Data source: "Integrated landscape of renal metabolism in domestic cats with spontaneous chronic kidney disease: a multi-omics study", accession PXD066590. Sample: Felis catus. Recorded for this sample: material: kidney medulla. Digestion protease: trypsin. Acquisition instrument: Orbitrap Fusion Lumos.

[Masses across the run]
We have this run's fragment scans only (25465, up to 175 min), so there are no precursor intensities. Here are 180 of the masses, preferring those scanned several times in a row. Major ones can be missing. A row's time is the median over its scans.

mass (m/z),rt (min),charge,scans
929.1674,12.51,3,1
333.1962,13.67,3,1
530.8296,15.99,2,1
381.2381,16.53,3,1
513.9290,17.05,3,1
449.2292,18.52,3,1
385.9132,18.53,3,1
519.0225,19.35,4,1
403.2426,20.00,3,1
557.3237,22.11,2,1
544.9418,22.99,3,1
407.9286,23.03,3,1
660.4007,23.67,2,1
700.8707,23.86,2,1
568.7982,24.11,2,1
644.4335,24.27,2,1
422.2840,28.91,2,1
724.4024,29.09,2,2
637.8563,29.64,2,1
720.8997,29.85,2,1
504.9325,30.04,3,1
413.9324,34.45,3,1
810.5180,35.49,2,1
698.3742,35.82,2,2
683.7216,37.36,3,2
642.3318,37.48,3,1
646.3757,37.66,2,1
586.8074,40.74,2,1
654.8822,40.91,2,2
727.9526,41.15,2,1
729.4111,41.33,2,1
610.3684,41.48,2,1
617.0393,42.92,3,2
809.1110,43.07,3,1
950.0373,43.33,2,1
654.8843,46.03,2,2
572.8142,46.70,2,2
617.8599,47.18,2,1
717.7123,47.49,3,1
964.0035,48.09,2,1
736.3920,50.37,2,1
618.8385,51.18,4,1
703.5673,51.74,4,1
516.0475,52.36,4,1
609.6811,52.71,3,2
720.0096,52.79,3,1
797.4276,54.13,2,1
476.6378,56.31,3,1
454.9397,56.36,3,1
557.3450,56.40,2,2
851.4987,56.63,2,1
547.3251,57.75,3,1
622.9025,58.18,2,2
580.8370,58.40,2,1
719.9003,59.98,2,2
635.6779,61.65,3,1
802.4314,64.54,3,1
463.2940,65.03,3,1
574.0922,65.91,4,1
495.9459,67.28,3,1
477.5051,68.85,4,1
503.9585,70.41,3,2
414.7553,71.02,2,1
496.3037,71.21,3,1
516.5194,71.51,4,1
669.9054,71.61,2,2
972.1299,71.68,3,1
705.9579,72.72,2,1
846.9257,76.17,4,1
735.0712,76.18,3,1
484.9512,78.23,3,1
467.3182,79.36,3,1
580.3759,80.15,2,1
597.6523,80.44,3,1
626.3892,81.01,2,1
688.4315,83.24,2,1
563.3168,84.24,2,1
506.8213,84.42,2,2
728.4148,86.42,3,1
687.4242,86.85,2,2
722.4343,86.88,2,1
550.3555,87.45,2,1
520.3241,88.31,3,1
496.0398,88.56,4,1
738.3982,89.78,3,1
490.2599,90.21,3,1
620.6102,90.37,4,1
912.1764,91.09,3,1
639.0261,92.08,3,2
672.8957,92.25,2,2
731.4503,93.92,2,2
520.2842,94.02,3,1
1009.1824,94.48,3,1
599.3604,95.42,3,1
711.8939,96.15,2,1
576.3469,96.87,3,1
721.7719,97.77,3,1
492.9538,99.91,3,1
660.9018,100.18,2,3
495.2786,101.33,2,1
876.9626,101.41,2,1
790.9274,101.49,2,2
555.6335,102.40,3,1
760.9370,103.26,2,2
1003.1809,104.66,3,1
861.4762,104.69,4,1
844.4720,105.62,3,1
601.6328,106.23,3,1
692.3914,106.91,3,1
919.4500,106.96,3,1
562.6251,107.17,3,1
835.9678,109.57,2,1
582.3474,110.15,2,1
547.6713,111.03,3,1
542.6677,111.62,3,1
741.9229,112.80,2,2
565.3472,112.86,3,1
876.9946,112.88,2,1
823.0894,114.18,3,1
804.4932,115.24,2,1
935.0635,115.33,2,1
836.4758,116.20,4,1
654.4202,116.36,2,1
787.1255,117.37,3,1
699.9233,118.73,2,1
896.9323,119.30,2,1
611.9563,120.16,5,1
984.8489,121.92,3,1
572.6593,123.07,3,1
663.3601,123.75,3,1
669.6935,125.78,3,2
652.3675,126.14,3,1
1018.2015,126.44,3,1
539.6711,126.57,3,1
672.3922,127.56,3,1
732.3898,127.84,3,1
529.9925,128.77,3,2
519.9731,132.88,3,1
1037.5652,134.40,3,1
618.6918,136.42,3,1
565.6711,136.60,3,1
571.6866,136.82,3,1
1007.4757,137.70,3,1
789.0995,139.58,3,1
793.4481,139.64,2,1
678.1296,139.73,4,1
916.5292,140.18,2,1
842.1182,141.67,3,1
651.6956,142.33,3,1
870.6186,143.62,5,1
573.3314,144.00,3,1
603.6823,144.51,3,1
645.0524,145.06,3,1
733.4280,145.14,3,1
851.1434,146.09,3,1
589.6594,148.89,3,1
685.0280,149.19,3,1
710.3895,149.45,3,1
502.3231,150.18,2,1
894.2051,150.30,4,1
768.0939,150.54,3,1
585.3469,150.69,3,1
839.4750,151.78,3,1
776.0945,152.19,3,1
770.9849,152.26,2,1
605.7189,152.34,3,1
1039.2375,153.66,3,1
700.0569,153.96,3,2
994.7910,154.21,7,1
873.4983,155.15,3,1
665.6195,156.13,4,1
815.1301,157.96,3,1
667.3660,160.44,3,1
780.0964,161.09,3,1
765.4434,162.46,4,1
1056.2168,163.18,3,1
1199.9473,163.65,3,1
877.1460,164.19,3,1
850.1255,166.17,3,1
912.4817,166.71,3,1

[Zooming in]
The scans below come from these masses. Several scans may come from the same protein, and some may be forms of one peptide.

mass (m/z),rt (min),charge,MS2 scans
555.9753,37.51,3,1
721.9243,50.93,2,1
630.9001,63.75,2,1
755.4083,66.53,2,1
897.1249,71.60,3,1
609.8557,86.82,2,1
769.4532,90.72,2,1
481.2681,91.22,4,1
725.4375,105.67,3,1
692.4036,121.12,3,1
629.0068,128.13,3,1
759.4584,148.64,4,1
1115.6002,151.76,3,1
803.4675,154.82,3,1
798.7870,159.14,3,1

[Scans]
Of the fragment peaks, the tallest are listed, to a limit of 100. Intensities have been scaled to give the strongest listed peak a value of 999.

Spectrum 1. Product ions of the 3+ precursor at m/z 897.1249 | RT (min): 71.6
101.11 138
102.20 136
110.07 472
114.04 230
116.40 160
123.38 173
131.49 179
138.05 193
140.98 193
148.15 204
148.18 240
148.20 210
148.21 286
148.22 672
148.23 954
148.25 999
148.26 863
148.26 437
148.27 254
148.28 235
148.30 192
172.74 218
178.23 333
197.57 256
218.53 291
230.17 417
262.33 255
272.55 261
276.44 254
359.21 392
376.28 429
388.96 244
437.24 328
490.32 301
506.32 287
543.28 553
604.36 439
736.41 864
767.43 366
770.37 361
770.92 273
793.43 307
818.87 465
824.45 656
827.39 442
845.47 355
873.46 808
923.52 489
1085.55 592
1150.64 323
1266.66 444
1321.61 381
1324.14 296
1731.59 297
Identified fragments:
- imm H, 110.07
- cleaved tag, 230.17
- y1, 376.28
- b5++, 437.24
- y2, 490.32
- b2, 506.32
- b7++, 543.28
- y3, 604.36
- b4, 736.41
- y4, 767.43
- b11++, 770.37
- b12-NH3++, 818.87
- y5, 824.45
- b12++, 827.39
- a5, 845.47
- b5, 873.46
- y6, 923.52
- b7, 1085.55
- y8, 1150.64
Proposed peptide: (tmt)-YLTEHPDPNNENIVGYNNK(tmt) (99%)

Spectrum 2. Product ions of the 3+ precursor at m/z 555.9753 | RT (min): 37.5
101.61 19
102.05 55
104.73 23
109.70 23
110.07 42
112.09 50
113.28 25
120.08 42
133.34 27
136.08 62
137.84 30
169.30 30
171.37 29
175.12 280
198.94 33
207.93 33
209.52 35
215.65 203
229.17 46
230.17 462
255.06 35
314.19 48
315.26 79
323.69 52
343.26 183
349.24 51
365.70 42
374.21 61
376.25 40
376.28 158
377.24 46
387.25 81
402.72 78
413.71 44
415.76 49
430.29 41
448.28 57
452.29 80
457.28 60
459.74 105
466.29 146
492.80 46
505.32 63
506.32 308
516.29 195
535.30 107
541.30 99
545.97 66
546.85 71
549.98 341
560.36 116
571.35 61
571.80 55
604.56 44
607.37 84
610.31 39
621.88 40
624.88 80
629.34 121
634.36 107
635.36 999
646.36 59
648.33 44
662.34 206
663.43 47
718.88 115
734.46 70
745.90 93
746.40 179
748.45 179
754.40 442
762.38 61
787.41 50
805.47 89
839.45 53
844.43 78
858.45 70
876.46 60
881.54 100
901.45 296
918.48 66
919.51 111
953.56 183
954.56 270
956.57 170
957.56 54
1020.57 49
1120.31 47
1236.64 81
Identified fragments:
- imm E, 102.05
- imm R-NH3, 112.09
- imm Y, 136.08
- y1, 175.12
- y3++, 215.65
- cleaved tag, 230.17
- y2-NH3, 314.19
- a1, 315.26
- y5++, 323.69
- b1, 343.26
- y6-NH3++, 365.70
- y6++, 374.21
- y7++, 402.72
- y3, 430.29
- y9++, 459.74
- b2, 506.32
- y10++, 516.29
- precursor-H2O+++, 549.98
- y11-H2O++, 571.80
- a3, 607.37
- y5-NH3, 629.34
- b3, 635.36
- y5, 646.36
- y12++, 662.34
- b12++, 746.40
- b4, 748.45
- y7-NH3, 787.41
- b5, 805.47
- y8-NH3, 844.43
- y9-NH3, 901.45
- y9, 918.48
- b7, 919.51
- b8, 1020.57
- b10, 1236.64
Proposed peptide: (tmt)-LYEIGGGTSEVRR (99%)

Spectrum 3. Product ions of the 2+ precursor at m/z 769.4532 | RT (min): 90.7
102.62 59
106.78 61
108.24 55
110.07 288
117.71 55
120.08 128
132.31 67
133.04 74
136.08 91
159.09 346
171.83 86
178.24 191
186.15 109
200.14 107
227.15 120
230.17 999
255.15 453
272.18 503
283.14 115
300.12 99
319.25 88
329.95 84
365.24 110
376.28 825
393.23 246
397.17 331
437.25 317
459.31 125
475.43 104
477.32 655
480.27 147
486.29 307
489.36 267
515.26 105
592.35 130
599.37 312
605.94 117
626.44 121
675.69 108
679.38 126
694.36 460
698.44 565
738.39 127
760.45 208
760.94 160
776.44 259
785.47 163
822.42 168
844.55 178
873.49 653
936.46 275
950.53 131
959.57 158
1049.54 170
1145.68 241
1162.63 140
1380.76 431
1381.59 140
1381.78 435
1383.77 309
Identified fragments:
- imm Y, 136.08
- cleaved tag, 230.17
- a1, 365.24
- y1, 376.28
- b1, 393.23
- b2, 480.27
- y2, 489.36
- b4, 694.36
- precursor-H2O++, 760.45
- precursor-NH3++, 760.94
- b5, 822.42
- y5, 844.55
- b6, 936.46
- y6, 959.57
- b7, 1049.54
- y8, 1145.68
- b8, 1162.63
Proposed peptide: (tmt)-YSVDQNLLK(tmt) (99%)

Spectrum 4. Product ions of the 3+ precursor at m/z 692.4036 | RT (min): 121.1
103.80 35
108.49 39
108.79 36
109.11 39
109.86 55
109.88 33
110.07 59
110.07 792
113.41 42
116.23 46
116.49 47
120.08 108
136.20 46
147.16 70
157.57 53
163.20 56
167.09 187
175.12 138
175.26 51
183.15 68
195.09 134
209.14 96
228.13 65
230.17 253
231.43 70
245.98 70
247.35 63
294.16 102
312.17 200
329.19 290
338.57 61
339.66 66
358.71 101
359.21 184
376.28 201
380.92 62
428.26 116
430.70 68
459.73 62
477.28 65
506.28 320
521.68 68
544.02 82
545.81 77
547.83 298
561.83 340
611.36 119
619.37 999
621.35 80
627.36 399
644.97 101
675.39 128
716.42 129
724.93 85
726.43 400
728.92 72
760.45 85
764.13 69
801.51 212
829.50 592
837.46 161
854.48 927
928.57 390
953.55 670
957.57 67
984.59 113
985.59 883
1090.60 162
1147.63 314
Identified fragments:
- imm H, 110.07
- imm F, 120.08
- internal-GH-CO, 167.09
- y1, 175.12
- internal-GH, 195.09
- internal-VQ, 228.13
- cleaved tag, 230.17
- internal-VGH, 294.16
- y3-NH3, 312.17
- y3, 329.19
- b1, 359.21
- y4, 428.26
- y9++, 477.28
- b2, 506.28
- y10++, 545.81
- b8++, 561.83
- b9++, 611.36
- b3, 619.37
- y6, 627.36
- b10++, 675.39
- b4, 716.42
- b11++, 724.93
- y7, 726.43
- y14++, 728.92
- b12++, 760.45
- a5, 801.51
- b5, 829.50
- y8-NH3, 837.46
- y8, 854.48
- b6, 928.57
- y9, 953.55
- b7, 985.59
- y10, 1090.60
- y11, 1147.63
Proposed peptide: (tmt)-EFLPLVGHVQVAQVPGR (99%)

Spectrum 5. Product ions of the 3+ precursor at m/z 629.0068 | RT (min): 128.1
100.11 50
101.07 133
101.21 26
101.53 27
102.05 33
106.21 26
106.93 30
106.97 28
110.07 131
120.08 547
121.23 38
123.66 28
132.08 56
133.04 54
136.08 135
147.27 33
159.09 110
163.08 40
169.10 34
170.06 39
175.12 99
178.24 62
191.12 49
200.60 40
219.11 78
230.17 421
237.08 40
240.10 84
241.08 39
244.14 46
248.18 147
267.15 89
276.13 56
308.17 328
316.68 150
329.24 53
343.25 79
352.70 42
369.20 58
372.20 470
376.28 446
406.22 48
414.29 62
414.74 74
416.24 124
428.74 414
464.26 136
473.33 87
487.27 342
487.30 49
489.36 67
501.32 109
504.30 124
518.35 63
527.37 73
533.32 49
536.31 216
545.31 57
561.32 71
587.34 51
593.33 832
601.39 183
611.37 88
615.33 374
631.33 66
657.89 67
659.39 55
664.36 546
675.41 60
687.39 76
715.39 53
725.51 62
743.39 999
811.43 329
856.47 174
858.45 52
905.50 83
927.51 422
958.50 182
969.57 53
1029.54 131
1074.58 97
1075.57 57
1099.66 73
Identified fragments:
- imm Q, 101.07
- imm F, 120.08
- imm C(cam), 133.04
- internal-AF-CO, 191.12
- internal-AF, 219.11
- cleaved tag, 230.17
- internal-FAG, 276.13
- y1, 376.28
- y5++, 406.22
- b2, 416.24
- b3, 487.27
- y2, 536.31
- y3, 593.33
- b4, 615.33
- y4, 664.36
- a5, 715.39
- b5, 743.39
- y5, 811.43
- b6, 856.47
- b7, 927.51
- y6, 958.50
- y7, 1029.54
- b8, 1074.58
Proposed peptide: (tmt)-DAAQQIAFFAGC(cam)K(tmt) (99%)

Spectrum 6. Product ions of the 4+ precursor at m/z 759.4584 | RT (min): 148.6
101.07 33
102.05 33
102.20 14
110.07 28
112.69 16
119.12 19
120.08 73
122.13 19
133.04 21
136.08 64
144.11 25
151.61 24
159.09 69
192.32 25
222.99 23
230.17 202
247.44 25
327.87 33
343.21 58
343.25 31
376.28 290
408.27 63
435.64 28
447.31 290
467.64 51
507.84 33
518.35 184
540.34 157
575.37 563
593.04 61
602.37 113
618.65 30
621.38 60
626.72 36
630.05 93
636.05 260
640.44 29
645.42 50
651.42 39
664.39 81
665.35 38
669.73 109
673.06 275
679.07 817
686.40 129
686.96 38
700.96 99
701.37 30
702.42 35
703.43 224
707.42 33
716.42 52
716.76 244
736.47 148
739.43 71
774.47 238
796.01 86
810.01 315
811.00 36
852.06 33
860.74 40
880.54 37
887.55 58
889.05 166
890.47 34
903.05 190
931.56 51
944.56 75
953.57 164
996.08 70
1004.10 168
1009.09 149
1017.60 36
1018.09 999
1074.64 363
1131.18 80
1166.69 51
Identified fragments:
- imm Q, 101.07
- imm E, 102.05
- imm F, 120.08
- imm W, 159.09
- cleaved tag, 230.17
- b1, 343.25
- y1, 376.28
- b3++, 408.27
- y2, 447.31
- b6+++, 467.64
- y3, 518.35
- b8+++, 540.34
- y4, 575.37
- b9+++, 602.37
- b10+++, 636.05
- b5++, 651.42
- b11+++, 679.07
- y5-NH3, 686.40
- b6++, 700.96
- y5, 703.43
- b12+++, 716.76
- b7++, 736.47
- y6, 774.47
- b8++, 810.01
- y7, 887.55
- b9++, 903.05
- b10-H2O++, 944.56
- b10++, 953.57
- b11-H2O++, 1009.09
- b11++, 1018.09
- b12++, 1074.64
- b13++, 1131.18
- b14++, 1166.69
Proposed peptide: (tmt)-LK(tmt)DK(tmt)EVAFWTELLAQGAAK(tmt) (99%)

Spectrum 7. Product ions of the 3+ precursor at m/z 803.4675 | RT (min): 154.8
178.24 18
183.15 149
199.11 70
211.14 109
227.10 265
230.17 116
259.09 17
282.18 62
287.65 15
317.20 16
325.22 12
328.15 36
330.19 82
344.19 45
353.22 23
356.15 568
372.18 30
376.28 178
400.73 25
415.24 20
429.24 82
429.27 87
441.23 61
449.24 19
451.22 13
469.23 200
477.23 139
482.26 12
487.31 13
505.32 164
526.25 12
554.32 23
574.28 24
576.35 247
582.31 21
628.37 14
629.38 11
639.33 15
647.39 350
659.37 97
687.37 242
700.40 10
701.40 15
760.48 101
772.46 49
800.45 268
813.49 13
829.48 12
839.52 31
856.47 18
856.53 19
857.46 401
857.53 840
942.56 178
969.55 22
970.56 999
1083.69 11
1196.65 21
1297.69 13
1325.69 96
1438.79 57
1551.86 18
Identified fragments:
- internal-PI-CO, 183.15
- internal-PE-CO, 199.11
- internal-PI, 211.14
- internal-PE, 227.10
- cleaved tag, 230.17
- internal-EE, 259.09
- internal-PLA, 282.18
- b1, 317.20
- internal-PLAA, 353.22
- internal-PEE, 356.15
- internal-EEL, 372.18
- y1, 376.28
- y6++, 429.27
- a2, 449.24
- internal-IPEE, 469.23
- b2, 477.23
- internal-PLAAE, 482.26
- y2-H2O, 487.31
- y2, 505.32
- b3, 574.28
- y3, 576.35
- internal-PEELI, 582.31
- y4-H2O, 629.38
- y4, 647.39
- a4, 659.37
- b4, 687.37
- y5, 760.48
- a5, 772.46
- b5, 800.45
- y6-H2O, 839.52
- y6, 857.53
- a7, 942.56
- b7, 970.56
- y8, 1083.69
- b9, 1196.65
- a10, 1297.69
- b10, 1325.69
- b11, 1438.79
- b12, 1551.86
Proposed peptide: (tmt)-SC(cam)PIIGIPEELIPLAAEK(tmt) (99%)

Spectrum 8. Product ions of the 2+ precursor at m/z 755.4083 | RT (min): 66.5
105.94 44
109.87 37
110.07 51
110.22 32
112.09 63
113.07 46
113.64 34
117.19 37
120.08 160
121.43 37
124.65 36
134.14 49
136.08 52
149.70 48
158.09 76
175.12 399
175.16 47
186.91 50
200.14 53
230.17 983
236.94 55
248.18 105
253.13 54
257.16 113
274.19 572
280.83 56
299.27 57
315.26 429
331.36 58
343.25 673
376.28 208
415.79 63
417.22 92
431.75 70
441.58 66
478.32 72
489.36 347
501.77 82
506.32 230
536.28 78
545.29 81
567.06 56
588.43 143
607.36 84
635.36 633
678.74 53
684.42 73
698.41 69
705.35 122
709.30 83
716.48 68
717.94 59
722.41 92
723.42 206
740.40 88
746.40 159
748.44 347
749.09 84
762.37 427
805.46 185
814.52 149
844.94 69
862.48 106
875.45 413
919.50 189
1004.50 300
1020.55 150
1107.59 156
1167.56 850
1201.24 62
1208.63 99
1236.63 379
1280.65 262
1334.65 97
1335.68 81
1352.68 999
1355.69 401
Compared with scan 2, this peptide measures about 156.10 Da lighter. Recurring here: scan 2's b2, b3, b4, b5, b7, b8, b10 and y1. Shifted by that mass: that scan's y3 to 274.19 (y2 here), y9 to 762.37 (y8 here).
Identified fragments:
- imm R-NH3, 112.09
- imm Y, 136.08
- y1-NH3, 158.09
- y1, 175.12
- cleaved tag, 230.17
- y2-NH3, 257.16
- y2, 274.19
- a1, 315.26
- b1, 343.25
- a2, 478.32
- b2, 506.32
- a3, 607.36
- b3, 635.36
- y7, 705.35
- precursor-H2O++, 746.40
- b4, 748.44
- y8, 762.37
- b5, 805.46
- b6, 862.48
- y9, 875.45
- b7, 919.50
- y10, 1004.50
- b8, 1020.55
- b9, 1107.59
- y11, 1167.56
- a10, 1208.63
- b10, 1236.63
Proposed peptide: (tmt)-LYEIGGGTSEVR (99%)

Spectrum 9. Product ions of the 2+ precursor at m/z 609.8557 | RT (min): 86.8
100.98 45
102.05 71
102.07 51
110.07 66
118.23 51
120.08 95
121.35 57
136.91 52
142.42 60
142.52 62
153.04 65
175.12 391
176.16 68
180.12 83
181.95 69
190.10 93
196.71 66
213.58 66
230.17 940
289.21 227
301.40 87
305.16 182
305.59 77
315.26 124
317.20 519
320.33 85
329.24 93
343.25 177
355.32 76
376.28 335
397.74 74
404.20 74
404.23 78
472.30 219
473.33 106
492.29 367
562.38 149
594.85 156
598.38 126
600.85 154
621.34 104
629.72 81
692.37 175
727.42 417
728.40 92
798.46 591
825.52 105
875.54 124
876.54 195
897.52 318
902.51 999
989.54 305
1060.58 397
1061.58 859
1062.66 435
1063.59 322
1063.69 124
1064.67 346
Identified fragments:
- imm E, 102.05
- imm F, 120.08
- y1, 175.12
- cleaved tag, 230.17
- a1, 289.21
- y2-NH3, 305.16
- b1, 317.20
- y3-NH3, 404.23
- y4, 492.29
- b4, 598.38
- precursor-H2O++, 600.85
- y5, 621.34
- y6, 692.37
- b5, 727.42
- b6, 798.46
- b7, 897.52
- y8, 902.51
Proposed peptide: (tmt)-SPIAEAVFR (99%)

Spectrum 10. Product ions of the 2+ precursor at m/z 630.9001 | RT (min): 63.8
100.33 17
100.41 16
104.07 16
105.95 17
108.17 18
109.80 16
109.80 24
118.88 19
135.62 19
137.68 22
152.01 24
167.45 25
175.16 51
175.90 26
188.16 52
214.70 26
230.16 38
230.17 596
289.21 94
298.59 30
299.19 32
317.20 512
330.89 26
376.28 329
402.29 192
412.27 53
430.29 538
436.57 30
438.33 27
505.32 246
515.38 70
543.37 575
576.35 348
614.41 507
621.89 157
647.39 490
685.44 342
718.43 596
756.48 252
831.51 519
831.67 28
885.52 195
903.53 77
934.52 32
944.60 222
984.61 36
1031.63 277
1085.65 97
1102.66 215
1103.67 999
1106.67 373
Identified fragments:
- cleaved tag, 230.17
- a1, 289.21
- b1, 317.20
- y1, 376.28
- a2, 402.29
- b2-H2O, 412.27
- b2, 430.29
- y2, 505.32
- a3, 515.38
- b3, 543.37
- y3, 576.35
- b4, 614.41
- precursor-H2O++, 621.89
- y4, 647.39
- b5, 685.44
- y5, 718.43
- b6, 756.48
- y6, 831.51
- b7, 885.52
- y7, 944.60
Proposed peptide: (tmt)-SILAAAEK(tmt) (99%)

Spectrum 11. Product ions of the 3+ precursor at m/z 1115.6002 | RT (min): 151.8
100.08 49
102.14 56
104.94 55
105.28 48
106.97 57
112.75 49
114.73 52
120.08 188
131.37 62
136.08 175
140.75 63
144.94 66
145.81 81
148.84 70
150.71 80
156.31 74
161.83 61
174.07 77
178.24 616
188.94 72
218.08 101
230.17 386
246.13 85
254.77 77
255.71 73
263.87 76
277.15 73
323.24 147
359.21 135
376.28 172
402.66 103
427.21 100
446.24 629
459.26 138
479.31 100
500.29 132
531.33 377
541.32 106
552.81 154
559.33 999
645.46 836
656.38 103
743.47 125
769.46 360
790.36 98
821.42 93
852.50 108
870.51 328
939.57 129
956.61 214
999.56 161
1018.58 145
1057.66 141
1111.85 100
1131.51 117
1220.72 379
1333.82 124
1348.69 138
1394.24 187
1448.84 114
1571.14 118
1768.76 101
Identified fragments:
- imm F, 120.08
- imm Y, 136.08
- cleaved tag, 230.17
- internal-LY, 277.15
- y3++, 323.24
- b1, 359.21
- y1, 376.28
- b2, 446.24
- internal-PLTF, 459.26
- a3, 531.33
- b3-H2O, 541.32
- b3, 559.33
- y3, 645.46
- b4, 656.38
- y4-NH3, 743.47
- b5, 769.46
- b6-H2O, 852.50
- b6, 870.51
- y6, 956.61
- y7, 1057.66
- y8, 1220.72
- y9, 1333.82
- b10, 1348.69
Proposed peptide: (tmt)-ESIPLTFSEDC(cam)LYLNIYTPVDLRK(tmt) (99%)

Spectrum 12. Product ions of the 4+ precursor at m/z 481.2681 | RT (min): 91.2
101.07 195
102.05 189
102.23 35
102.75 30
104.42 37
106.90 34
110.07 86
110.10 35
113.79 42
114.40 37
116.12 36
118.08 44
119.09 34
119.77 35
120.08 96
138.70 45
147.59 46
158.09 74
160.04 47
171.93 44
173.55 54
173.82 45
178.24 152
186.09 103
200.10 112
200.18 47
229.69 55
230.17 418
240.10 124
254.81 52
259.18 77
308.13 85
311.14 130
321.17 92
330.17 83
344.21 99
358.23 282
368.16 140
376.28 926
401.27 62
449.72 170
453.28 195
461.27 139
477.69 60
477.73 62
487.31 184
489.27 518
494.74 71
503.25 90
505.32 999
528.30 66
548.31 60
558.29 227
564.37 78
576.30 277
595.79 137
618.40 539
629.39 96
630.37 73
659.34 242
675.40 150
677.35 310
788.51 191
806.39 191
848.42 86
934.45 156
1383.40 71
Identified fragments:
- imm Q, 101.07
- imm E, 102.05
- internal-QG-CO, 158.09
- internal-QG, 186.09
- internal-QA, 200.10
- cleaved tag, 230.17
- b2, 358.23
- y1, 376.28
- a3, 461.27
- y2-H2O, 487.31
- b3, 489.27
- y2, 505.32
- b4-H2O, 558.29
- b4, 576.30
- y3, 618.40
- b5-H2O, 659.34
- b5, 677.35
- y5, 788.51
- b6, 806.39
- b7, 934.45
Proposed peptide: (tmt)-AGMSTEQAQGLLEK(tmt) isolated at M+1 (99%)

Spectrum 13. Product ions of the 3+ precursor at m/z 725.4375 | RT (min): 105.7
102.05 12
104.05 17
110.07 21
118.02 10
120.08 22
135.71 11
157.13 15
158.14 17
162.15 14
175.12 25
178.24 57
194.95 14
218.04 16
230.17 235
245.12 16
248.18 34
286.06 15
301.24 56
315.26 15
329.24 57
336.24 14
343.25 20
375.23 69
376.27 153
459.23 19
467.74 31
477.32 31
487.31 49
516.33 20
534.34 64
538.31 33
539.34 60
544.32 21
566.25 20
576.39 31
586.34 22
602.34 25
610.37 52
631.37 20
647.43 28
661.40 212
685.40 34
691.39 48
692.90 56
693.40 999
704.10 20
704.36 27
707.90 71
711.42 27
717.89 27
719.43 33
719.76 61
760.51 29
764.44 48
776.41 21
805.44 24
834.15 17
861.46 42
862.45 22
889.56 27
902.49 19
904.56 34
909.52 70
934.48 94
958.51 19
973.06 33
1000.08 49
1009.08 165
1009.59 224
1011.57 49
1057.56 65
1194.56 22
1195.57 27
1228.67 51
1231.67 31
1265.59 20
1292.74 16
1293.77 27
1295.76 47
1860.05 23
Identified fragments:
- imm E, 102.05
- cleaved tag, 230.17
- y1, 376.27
- y2, 477.32
- y3-H2O, 516.33
- y3, 534.34
- b3, 586.34
- y4, 647.43
- b4, 685.40
- b8++, 707.90
- precursor-H2O+++, 719.43
- precursor-NH3+++, 719.76
- y5, 760.51
- b9++, 764.44
- y6, 889.56
Proposed peptide: (tmt)-NLEVNK(tmt)EELLGTK(tmt) (90%)

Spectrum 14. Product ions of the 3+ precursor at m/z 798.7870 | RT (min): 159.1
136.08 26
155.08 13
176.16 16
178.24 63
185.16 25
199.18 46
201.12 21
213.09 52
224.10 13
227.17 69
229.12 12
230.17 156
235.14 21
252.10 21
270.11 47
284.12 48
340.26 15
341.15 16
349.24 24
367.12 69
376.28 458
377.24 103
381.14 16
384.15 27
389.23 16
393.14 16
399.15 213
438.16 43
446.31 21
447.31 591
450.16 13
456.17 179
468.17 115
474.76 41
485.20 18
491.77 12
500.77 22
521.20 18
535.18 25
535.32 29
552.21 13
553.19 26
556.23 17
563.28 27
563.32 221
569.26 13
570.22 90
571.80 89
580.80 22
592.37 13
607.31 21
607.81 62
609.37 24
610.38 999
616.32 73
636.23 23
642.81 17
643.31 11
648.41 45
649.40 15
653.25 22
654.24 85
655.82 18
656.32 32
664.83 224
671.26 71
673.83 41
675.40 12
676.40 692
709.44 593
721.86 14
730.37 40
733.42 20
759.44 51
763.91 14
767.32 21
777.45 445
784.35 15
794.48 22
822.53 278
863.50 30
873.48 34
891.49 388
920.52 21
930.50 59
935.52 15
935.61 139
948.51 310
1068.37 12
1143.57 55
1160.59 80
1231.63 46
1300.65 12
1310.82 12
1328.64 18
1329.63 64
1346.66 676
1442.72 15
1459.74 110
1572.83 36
Identified fragments:
- imm Y, 136.08
- internal-GP, 155.08
- internal-IL-CO, 199.18
- internal-DI-CO, 201.12
- internal-PD, 213.09
- internal-IL, 227.17
- internal-DI, 229.12
- cleaved tag, 230.17
- internal-GPD, 270.11
- internal-PDA, 284.12
- internal-ILL, 340.26
- internal-GPDA, 341.15
- a1, 349.24
- y1, 376.28
- b1, 377.24
- internal-NGPD, 384.15
- internal-PDAD, 399.15
- y2, 447.31
- a2, 535.32
- b2, 563.32
- y3-H2O, 592.37
- y9-NH3++, 609.37
- y3, 610.38
- a3, 648.41
- y10++, 675.40
- b3, 676.40
- y4, 709.44
- b4-H2O, 759.44
- b4, 777.45
- y5, 822.53
- a5, 863.50
- b5-H2O, 873.48
- b5, 891.49
- a6, 920.52
- b6-H2O, 930.50
- y6, 935.61
- b6, 948.51
- b8-NH3, 1143.57
- b8, 1160.59
- b9, 1231.63
- b10-H2O, 1328.64
- b10-NH3, 1329.63
- b10, 1346.66
- b11-NH3, 1442.72
- b11, 1459.74
- b12, 1572.83
Proposed peptide: (tmt)-FWITNGPDADILLVYAK(tmt) (99%)

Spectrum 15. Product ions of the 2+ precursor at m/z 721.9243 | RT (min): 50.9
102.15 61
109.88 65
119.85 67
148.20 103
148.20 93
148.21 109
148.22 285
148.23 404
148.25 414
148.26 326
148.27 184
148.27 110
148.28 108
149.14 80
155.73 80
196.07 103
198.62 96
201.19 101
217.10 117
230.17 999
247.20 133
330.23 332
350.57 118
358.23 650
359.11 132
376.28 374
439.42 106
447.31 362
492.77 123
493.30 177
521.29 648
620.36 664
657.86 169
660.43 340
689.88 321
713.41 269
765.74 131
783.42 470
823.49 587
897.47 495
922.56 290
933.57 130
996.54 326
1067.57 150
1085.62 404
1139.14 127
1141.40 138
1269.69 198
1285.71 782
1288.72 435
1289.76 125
Identified fragments:
- cleaved tag, 230.17
- a1, 330.23
- b1, 358.23
- y1, 376.28
- y2, 447.31
- a2, 493.30
- b2, 521.29
- b3, 620.36
- y4, 660.43
- precursor-NH3++, 713.41
- b4, 783.42
- y5, 823.49
- b5, 897.47
- y6, 922.56
- b6, 996.54
- b7, 1067.57
- y7, 1085.62
Proposed peptide: (tmt)-QYVYNVAK(tmt) (99%)

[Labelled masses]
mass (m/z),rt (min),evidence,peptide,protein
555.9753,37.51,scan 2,(tmt)-LYEIGGGTSEVRR,IVD
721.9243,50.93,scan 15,(tmt)-QYVYNVAK(tmt),IVD
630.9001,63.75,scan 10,(tmt)-SILAAAEK(tmt),GSTK1
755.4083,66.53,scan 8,(tmt)-LYEIGGGTSEVR,IVD
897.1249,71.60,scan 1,(tmt)-YLTEHPDPNNENIVGYNNK(tmt),PRPF8
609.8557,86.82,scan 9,(tmt)-SPIAEAVFR,Low molecular weight phosphotyrosine protein phosphatase (A0ABI7VQE3)
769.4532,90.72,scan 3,(tmt)-YSVDQNLLK(tmt),THOP1
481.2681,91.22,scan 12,(tmt)-AGMSTEQAQGLLEK(tmt) isolated at M+1,GSTK1
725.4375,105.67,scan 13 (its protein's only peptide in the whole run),(tmt)-NLEVNK(tmt)EELLGTK(tmt),MRPS35 (rests on one peptide)
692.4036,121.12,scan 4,(tmt)-EFLPLVGHVQVAQVPGR,HYI
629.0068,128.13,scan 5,(tmt)-DAAQQIAFFAGC(cam)K(tmt),CES-K1
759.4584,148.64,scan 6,(tmt)-LK(tmt)DK(tmt)EVAFWTELLAQGAAK(tmt),CES-K1
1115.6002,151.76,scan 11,(tmt)-ESIPLTFSEDC(cam)LYLNIYTPVDLRK(tmt),CES-K1
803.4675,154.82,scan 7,(tmt)-SC(cam)PIIGIPEELIPLAAEK(tmt),CES-K1
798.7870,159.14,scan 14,(tmt)-FWITNGPDADILLVYAK(tmt),IVD

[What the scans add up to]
- Scans 2, 8, 14 and 15: 4 peptides of Isovaleryl-CoA dehydrogenase, mitochondrial (IVD, A0ABI7Y7Z3). These scans cover residues 200-216, 344-351 and 405-417 of its 429 residues.
- Scans 5, 6, 7 and 11: 4 peptides of Carboxylic ester hydrolase (CES-K1, Q766D7). These scans cover residues 107-130, 263-275, 384-401 and 538-556 of its 566 residues.
- Scans 10 and 12: 2 peptides of DSBA-like thioredoxin domain-containing protein (GSTK1, A0ABI7Y9V5). These scans cover residues 137-158 of its 437 residues.